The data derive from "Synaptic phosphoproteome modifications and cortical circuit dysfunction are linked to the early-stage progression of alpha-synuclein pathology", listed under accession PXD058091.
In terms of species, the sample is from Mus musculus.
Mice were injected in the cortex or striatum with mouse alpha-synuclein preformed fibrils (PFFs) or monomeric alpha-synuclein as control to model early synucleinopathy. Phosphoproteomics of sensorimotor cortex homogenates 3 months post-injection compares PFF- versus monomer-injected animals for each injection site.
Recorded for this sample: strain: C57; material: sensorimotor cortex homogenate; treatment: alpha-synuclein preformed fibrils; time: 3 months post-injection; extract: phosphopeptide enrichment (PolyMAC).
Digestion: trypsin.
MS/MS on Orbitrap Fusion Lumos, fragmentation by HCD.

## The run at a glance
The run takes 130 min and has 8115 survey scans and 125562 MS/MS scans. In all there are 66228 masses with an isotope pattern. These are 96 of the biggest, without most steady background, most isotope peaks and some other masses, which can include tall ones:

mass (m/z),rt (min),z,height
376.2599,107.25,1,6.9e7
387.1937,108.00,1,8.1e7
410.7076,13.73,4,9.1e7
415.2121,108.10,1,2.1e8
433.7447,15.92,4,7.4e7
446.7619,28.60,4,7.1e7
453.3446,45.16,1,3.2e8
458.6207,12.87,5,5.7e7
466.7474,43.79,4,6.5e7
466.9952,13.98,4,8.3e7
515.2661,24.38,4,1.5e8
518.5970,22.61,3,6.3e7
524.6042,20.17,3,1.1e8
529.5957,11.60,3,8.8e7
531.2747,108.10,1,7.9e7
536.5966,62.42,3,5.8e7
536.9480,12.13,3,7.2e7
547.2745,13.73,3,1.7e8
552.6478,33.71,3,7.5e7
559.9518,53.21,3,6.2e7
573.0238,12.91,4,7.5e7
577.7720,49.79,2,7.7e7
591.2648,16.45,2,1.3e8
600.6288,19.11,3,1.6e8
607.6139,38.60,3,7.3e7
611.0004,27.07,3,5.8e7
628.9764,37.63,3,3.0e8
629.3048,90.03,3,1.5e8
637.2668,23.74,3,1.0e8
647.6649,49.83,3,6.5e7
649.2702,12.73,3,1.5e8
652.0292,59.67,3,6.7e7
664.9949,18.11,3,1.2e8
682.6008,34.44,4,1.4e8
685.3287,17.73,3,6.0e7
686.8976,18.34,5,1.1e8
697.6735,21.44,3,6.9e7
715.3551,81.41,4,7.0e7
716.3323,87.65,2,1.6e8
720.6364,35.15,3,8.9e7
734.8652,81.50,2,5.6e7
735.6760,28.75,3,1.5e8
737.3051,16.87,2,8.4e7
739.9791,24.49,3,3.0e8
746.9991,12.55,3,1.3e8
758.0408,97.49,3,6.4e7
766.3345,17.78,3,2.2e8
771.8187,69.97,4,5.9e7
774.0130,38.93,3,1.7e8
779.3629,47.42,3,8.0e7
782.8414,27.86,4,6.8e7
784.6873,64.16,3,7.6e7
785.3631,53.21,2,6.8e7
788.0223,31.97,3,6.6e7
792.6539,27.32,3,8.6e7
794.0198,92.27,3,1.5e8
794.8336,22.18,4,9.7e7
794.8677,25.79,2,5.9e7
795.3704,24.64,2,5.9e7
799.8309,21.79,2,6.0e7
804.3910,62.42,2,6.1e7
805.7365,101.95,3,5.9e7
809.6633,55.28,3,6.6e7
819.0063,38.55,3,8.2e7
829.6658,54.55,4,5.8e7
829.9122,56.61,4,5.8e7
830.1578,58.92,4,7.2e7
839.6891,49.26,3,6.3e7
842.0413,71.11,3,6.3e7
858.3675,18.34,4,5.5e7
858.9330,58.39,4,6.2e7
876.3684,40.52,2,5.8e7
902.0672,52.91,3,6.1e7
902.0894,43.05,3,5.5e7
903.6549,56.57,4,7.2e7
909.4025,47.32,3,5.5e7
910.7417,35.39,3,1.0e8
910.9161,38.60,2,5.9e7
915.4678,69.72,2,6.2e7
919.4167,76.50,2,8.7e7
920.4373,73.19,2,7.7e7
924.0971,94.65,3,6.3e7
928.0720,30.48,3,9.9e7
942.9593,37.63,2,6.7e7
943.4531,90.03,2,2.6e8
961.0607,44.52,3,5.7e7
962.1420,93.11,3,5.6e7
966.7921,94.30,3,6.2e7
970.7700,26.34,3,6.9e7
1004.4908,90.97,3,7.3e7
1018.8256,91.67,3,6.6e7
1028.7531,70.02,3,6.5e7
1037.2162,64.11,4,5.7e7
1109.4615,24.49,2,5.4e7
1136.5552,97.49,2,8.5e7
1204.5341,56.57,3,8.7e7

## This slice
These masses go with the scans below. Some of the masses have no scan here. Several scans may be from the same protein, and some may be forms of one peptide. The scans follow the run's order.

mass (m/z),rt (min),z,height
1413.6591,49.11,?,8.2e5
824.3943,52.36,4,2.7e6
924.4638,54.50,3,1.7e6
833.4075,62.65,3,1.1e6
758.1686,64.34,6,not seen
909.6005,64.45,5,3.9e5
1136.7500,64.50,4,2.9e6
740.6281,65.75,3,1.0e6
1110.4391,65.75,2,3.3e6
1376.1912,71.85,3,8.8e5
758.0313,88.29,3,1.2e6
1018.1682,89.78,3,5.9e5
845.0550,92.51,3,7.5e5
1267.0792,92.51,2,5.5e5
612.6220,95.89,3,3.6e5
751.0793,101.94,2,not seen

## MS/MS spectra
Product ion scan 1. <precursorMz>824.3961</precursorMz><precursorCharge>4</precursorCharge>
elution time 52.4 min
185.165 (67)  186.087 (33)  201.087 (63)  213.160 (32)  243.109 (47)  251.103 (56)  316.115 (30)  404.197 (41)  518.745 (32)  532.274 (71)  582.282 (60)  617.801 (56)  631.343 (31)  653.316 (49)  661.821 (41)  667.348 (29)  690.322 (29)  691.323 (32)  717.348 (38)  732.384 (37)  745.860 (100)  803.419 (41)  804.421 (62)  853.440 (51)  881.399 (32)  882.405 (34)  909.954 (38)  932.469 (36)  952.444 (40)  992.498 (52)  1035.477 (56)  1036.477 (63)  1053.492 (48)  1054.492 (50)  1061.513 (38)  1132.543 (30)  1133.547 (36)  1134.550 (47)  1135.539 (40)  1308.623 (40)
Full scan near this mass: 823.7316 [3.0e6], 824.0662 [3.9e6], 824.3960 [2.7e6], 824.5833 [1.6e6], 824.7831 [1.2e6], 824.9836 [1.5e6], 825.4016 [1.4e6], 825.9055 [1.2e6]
Peak identities: 404.197 -> b(6)²⁺, 532.274 -> b(4)-H2O, 582.282 -> b(9)²⁺, 617.801 -> b(10)²⁺, 653.316 -> b(11)²⁺, 690.322 -> y(14)-H3PO4²⁺, 717.348 -> b(12)²⁺, 745.860 -> b(13)²⁺, 1308.623 -> y(25)²⁺
Peptide: RQQHEQLNEAAQGILTGPGDMS[Phospho]PSASQVHK (strong, 85%)
From: Microtubule-actin cross-linking factor 1, isoforms 1/2/3/4 (Macf1, Q9QXZ0)
Probable second peptide in the scan: VTVDHAEEATVGQAEEATVGQAEK (3+, m/z 823.73): 631.343 -> y(6), 732.384 -> y(7), 881.399 -> b(8), 932.469 -> y(9), 952.444 -> b(9), 1053.492 -> b(10), 1061.513 -> y(10), 1132.543 -> y(11)

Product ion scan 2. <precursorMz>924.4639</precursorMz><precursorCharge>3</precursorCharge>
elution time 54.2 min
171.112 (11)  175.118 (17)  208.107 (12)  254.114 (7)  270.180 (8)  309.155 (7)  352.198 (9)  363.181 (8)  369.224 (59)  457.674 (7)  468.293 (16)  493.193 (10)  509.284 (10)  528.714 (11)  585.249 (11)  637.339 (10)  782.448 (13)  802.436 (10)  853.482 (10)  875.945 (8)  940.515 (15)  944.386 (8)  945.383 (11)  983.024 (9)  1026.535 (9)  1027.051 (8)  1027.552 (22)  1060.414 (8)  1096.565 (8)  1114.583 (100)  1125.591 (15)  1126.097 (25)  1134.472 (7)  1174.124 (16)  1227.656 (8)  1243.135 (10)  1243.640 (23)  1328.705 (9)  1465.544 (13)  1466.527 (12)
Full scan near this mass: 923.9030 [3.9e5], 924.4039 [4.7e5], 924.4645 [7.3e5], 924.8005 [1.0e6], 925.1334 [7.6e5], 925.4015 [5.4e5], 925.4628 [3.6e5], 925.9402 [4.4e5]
Peak identities: 171.112 -> b(2), 175.118 -> y(1), 352.198 -> y(3)-NH3, 369.224 -> y(3), 468.293 -> y(4), 782.448 -> y(7), 853.482 -> y(8), 940.515 -> y(9), 983.024 -> y(20)²⁺, 1026.535 -> y(21)²⁺, 1027.552 -> y(10), 1096.565 -> y(11)-H2O, 1114.583 -> y(11), 1125.591 -> y(23)²⁺, 1126.097 -> y(23)²⁺+i, 1174.124 -> y(24)²⁺, 1227.656 -> y(12), 1328.705 -> y(13)
Peptide: AVSS[Phospho]PPTSPRPGSAATISSSASNIVPPR (moderate, 80%); else AVS[Phospho]SPPTSPRPGSAATISSSASNIVPPR (very weak, 20%)
From: Signal recognition particle subunit SRP72 (Srp72, F8VQC1)

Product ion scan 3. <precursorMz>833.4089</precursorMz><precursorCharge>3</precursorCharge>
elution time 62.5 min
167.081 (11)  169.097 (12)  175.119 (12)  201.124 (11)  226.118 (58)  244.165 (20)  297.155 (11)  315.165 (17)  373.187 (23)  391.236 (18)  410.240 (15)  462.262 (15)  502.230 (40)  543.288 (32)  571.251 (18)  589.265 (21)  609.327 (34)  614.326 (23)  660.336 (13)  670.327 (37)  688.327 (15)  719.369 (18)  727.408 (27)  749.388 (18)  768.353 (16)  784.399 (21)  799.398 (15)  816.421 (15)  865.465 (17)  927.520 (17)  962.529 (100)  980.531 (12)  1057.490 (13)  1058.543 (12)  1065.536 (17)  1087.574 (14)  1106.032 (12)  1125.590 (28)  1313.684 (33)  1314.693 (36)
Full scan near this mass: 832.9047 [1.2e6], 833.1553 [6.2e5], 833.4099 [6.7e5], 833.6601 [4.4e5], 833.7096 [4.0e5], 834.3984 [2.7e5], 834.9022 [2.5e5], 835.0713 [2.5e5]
Peak identities: 175.119 -> y(1), 543.288 -> y(5), 614.326 -> y(6), 727.408 -> y(7), 927.520 -> y(9), 1057.490 -> b(9), 1065.536 -> y(20)-NH3²⁺, 1087.574 -> b(10)-H3PO4, 1313.684 -> y(13), 1314.693 -> y(13)+i
Peptide: S[Phospho]AIVRSPEHQPSAMSLLAPPSSR (weak, 60%); else SAIVRS[Phospho]PEHQPSAMSLLAPPSSR (very weak, 25%)
From: Citron Rho-interacting kinase (Cit, P49025)

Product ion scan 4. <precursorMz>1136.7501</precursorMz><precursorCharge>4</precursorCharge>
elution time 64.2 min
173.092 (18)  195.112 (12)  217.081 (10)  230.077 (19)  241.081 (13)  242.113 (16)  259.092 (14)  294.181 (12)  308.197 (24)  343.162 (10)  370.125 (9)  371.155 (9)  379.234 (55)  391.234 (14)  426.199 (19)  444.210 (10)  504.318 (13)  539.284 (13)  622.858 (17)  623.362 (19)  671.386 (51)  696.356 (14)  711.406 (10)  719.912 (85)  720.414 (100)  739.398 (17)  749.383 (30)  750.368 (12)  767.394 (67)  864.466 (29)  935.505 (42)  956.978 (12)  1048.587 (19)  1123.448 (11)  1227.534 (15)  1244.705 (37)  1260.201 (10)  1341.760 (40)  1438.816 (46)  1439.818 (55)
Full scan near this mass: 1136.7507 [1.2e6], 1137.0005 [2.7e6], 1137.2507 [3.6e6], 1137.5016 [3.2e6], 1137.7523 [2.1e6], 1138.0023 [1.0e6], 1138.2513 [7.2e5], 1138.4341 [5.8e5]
Peak identities: 173.092 -> b(2), 195.112 -> PP internal, 217.081 -> SE internal, 230.077 -> DN internal, 241.081 -> EE-H2O internal, 242.113 -> b(3)-H2O, 259.092 -> EE internal, 294.181 -> PPV internal, 308.197 -> PPL internal, 371.155 -> b(4)-H2O, 379.234 -> PPLA internal, 391.234 -> PPPV internal, 504.318 -> PPPVI internal, 622.858 -> y(11)²⁺, 623.362 -> y(11)²⁺+i, 671.386 -> y(12)²⁺, 696.356 -> b(7), 711.406 -> y(13)-NH3²⁺, 719.912 -> y(13)²⁺, 720.414 -> y(13)²⁺+i, 739.398 -> a(8), 749.383 -> b(8)-H2O, 767.394 -> b(8), 864.466 -> y(7), 935.505 -> y(8), 1048.587 -> y(9), 1244.705 -> y(11), 1341.760 -> y(12), 1438.816 -> y(13), 1439.818 -> y(13)+i
Peptide: TASEPPLAPPVS[Phospho]EEEDEEEEEEEDDNEPPPVIAPRPEHTK (strong, 90%)
From: Serine/threonine-protein kinase PAK 3 (Pak3, Q61036)

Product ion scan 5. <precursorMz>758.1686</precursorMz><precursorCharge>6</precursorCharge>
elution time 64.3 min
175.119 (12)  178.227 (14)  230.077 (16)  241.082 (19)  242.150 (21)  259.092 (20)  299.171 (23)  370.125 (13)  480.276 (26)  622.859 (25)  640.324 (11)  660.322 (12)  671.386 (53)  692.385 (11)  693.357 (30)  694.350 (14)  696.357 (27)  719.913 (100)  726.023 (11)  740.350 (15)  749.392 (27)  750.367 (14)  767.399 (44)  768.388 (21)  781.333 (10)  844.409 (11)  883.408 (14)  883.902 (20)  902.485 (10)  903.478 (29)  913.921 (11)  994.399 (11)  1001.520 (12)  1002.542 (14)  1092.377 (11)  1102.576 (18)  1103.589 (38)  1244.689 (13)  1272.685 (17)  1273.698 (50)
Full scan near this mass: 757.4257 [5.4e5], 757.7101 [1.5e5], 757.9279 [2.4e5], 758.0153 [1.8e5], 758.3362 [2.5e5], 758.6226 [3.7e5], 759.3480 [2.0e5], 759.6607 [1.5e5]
The same neutral mass as scan 4, in a different charge state and at about the same time. Shared peaks include that scan's b(7), b(8), y(11)²⁺, y(12)²⁺ and y(13)²⁺.
Peak identities: 480.276 -> y(13)³⁺, 622.859 -> y(11)²⁺, 671.386 -> y(12)²⁺, 696.357 -> b(7), 719.913 -> y(13)²⁺, 767.399 -> b(8)
Peptide: TASEPPLAPPVS[Phospho]EEEDEEEEEEEDDNEPPPVIAPRPEHTK (weak, 60%)
From: Serine/threonine-protein kinase PAK 3 (Pak3, Q61036), if the peptide is right

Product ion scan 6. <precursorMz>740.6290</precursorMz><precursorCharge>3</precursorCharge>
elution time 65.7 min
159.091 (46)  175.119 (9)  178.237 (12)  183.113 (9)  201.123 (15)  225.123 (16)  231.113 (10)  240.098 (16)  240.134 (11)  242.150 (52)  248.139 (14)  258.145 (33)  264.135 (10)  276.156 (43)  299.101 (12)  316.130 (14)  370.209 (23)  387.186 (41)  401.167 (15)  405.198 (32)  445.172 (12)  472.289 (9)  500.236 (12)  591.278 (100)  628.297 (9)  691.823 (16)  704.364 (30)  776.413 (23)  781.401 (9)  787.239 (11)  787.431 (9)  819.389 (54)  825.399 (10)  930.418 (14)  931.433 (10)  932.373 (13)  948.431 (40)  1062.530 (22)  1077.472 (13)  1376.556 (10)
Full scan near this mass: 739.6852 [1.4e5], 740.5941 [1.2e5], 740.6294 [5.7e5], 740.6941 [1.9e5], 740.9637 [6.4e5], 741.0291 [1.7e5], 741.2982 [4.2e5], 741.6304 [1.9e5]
Peak identities: 159.091 -> imm(W), 225.123 -> b(2)-NH3, 242.150 -> b(2), 258.145 -> y(2)-H2O, 276.156 -> y(2), 316.130 -> WE internal, 370.209 -> b(3), 387.186 -> y(3)-H2O, 405.198 -> y(3), 445.172 -> WEE internal, 591.278 -> y(4), 704.364 -> y(5), 819.389 -> y(6), 930.418 -> y(7)-H2O, 948.431 -> y(7), 1077.472 -> y(8)
Peptide: IQQFDDGGS[Phospho]DEEDIWEEK (very strong, 99%)
From: Serine/threonine-protein phosphatase 6 regulatory subunit 3 (Ppp6r3, Q922D4)

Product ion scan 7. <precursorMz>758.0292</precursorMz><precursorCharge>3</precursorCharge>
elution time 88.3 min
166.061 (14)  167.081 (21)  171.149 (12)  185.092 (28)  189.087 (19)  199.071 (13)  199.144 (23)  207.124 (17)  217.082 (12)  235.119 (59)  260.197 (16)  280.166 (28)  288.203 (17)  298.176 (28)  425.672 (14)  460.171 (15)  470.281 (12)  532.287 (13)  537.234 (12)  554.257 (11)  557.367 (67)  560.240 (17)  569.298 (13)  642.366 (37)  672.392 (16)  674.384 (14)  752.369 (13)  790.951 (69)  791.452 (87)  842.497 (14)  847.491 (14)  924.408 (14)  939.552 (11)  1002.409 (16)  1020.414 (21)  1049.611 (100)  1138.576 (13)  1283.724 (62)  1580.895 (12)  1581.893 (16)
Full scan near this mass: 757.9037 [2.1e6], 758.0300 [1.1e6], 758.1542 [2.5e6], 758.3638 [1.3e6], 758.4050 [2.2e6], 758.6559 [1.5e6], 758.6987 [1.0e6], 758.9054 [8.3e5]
Peak identities: 189.087 -> a(2), 199.071 -> b(2)-H2O, 217.082 -> b(2), 260.197 -> y(2), 280.166 -> PSI-H2O internal, 298.176 -> PSI internal, 460.171 -> b(4), 470.281 -> y(9)²⁺, 557.367 -> y(5), 672.392 -> y(6), 842.497 -> y(8), 924.408 -> b(8), 939.552 -> y(9)
Peptide: DTQDIVHDLES[Phospho]PGIDPSIIK (strong, 90%)
From: Microtubule-actin cross-linking factor 1, isoforms 1/2/3/4 (Macf1, Q9QXZ0)

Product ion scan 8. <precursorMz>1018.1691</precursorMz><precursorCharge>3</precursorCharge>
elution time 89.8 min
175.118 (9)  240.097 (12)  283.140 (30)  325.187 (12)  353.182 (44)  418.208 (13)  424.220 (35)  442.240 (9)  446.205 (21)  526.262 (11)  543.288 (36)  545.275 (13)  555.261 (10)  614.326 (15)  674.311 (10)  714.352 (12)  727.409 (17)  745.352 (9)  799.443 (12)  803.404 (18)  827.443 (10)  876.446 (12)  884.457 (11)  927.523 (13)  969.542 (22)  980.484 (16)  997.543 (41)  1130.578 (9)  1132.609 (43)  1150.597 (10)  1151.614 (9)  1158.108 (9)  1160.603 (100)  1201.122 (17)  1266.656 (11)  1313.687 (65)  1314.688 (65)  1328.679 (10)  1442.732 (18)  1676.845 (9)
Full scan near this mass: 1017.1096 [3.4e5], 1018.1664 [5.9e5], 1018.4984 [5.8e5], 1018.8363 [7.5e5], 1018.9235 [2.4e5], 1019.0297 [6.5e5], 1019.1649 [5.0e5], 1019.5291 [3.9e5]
Peak identities: 175.118 -> y(1), 240.097 -> b(2), 325.187 -> a(3), 353.182 -> b(3), 424.220 -> b(4), 526.262 -> y(5)-NH3, 543.288 -> y(5), 555.261 -> b(5), 614.326 -> y(6), 727.409 -> y(7), 927.523 -> y(9), 1150.597 -> b(11)-H3PO4, 1313.687 -> y(13), 1314.688 -> y(13)+i
Peptide: [Gln->pyro-Glu]-QQIAMS[Phospho]AIVRSPEHQPSAMSLLAPPSSR (weak, 55%); else [Gln->pyro-Glu]-QQIAMSAIVRS[Phospho]PEHQPSAMSLLAPPSSR (very weak, 35%)
From: Citron Rho-interacting kinase (Cit, P49025)

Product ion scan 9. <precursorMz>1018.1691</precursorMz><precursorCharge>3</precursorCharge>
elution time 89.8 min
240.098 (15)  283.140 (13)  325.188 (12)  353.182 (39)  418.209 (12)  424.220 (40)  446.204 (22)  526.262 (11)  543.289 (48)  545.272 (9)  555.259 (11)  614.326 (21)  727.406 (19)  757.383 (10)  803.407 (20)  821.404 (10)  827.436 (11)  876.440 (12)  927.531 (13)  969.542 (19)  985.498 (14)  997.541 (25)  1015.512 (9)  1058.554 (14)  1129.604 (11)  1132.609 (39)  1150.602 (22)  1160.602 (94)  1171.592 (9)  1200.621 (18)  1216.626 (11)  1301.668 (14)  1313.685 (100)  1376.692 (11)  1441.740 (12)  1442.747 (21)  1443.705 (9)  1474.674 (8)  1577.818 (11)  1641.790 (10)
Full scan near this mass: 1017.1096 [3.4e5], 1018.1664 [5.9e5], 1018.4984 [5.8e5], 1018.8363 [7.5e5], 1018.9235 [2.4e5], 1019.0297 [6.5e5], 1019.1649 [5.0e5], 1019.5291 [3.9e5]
Peak identities: 240.098 -> b(2), 325.188 -> a(3), 353.182 -> b(3), 424.220 -> b(4), 526.262 -> y(5)-NH3, 543.289 -> y(5), 555.259 -> b(5), 614.326 -> y(6), 727.406 -> y(7), 757.383 -> b(14)-H3PO4²⁺, 821.404 -> b(15)-H3PO4²⁺, 927.531 -> y(9), 985.498 -> parent-H3PO4³⁺, 1015.512 -> y(19)-H3PO4²⁺, 1058.554 -> y(10), 1129.604 -> y(11), 1150.602 -> b(11)-H3PO4, 1200.621 -> y(23)-H3PO4²⁺, 1216.626 -> y(12), 1301.668 -> y(25)-H3PO4²⁺, 1313.685 -> y(13), 1376.692 -> b(13)-H3PO4, 1441.740 -> y(14), 1474.674 -> b(13)
Peptide: [Gln->pyro-Glu]-QQIAMSAIVRS[Phospho]PEHQPSAMSLLAPPSSR (strong, 95%)
From: Citron Rho-interacting kinase (Cit, P49025)

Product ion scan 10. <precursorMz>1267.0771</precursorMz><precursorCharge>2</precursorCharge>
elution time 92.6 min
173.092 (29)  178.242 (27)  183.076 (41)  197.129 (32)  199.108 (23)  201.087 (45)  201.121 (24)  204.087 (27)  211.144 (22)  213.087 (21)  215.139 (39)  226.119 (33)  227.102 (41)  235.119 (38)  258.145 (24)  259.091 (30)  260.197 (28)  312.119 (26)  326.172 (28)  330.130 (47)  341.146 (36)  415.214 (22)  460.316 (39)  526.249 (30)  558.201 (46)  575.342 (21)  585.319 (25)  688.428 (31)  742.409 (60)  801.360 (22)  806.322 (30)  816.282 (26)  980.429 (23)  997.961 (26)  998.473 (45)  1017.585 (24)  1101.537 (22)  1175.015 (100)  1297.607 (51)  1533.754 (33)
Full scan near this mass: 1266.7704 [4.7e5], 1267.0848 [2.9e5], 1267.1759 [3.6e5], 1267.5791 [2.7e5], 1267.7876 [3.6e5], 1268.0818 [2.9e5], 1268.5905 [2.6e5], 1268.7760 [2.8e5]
Peak identities: 226.119 -> PAG internal, 260.197 -> y(2), 460.316 -> y(4), 558.201 -> PAGC[Carbamidomethyl]GD internal, 575.342 -> y(5), 688.428 -> y(6), 1017.585 -> y(9), 1175.015 -> y(21)²⁺, 1533.754 -> y(13)
Peptide: AIPAGC[Carbamidomethyl]GDEEEEEEESILDTVLK (strong, 90%)
From: Complexin-2 (Cplx2, P84086)

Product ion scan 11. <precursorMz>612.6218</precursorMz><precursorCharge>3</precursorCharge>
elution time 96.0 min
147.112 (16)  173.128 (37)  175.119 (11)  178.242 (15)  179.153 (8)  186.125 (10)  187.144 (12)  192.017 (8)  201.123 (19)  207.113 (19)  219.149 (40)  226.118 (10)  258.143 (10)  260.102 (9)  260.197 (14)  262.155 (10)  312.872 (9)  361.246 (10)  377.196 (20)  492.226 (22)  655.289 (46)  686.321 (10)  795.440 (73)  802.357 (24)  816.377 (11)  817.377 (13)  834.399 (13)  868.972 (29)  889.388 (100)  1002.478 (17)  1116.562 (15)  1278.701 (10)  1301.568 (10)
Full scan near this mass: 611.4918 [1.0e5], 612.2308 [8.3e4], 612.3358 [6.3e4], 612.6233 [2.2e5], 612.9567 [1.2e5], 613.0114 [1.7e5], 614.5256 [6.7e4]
Peak identities: 173.128 -> a(2), 175.119 -> y(1), 201.123 -> b(2), 258.143 -> b(3), 377.196 -> y(3), 492.226 -> y(4), 655.289 -> y(5), 686.321 -> b(7)-NH3, 802.357 -> y(6), 816.377 -> b(8)-H2O, 834.399 -> b(8), 889.388 -> y(7), 1002.478 -> y(8)
Peptide: TVGMLSNMISFYDMAR (very strong, 99%)
From: V-type proton ATPase catalytic subunit A (Atp6v1a, P50516)

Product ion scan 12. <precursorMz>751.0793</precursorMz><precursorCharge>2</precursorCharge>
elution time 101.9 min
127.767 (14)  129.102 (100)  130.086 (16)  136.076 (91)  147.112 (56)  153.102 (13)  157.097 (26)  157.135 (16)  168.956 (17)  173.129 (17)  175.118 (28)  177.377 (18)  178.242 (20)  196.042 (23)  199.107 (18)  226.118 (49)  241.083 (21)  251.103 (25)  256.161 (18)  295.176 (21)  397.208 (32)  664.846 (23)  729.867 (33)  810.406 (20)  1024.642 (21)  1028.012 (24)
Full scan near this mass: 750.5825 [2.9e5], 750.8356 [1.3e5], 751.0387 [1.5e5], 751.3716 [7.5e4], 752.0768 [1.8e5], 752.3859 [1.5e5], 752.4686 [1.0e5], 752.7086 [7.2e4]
Peak identities: no assignments
Peptide: no reliable match

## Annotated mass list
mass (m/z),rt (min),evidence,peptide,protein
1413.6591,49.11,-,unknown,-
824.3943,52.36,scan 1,RQQHEQLNEAAQGILTGPGDMS[Phospho]PSASQVHK,Macf1
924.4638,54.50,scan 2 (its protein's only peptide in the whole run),AVSS[Phospho]PPTSPRPGSAATISSSASNIVPPR (site uncertain),Srp72 (rests on one peptide)
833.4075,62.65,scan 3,S[Phospho]AIVRSPEHQPSAMSLLAPPSSR (site uncertain),Cit
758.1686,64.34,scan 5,TASEPPLAPPVS[Phospho]EEEDEEEEEEEDDNEPPPVIAPRPEHTK (uncertain),"Pak3, if the peptide is right"
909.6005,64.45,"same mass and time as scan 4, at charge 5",TASEPPLAPPVS[Phospho]EEEDEEEEEEEDDNEPPPVIAPRPEHTK,Pak3
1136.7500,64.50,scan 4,TASEPPLAPPVS[Phospho]EEEDEEEEEEEDDNEPPPVIAPRPEHTK,Pak3
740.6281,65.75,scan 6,IQQFDDGGS[Phospho]DEEDIWEEK,Ppp6r3
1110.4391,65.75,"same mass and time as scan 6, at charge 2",IQQFDDGGS[Phospho]DEEDIWEEK,Ppp6r3
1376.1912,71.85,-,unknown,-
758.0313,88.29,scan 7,DTQDIVHDLES[Phospho]PGIDPSIIK,Macf1
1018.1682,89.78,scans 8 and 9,[Gln->pyro-Glu]-QQIAMSAIVRS[Phospho]PEHQPSAMSLLAPPSSR,Cit
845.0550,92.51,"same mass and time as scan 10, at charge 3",AIPAGC[Carbamidomethyl]GDEEEEEEESILDTVLK,Cplx2
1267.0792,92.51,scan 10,AIPAGC[Carbamidomethyl]GDEEEEEEESILDTVLK,Cplx2
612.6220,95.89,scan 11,TVGMLSNMISFYDMAR,Atp6v1a
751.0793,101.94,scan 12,unknown,-

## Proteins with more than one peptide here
- Scans 1 and 7: 2 peptides of Microtubule-actin cross-linking factor 1, isoforms 1/2/3/4 (Macf1, Q9QXZ0). These scans cover residues 4590-4619 and 5978-5997 of its 7354 residues.
- Scans 3, 8 and 9: 2 peptides of Citron Rho-interacting kinase (Cit, P49025). These scans cover residues 1338-1365 of its 2055 residues.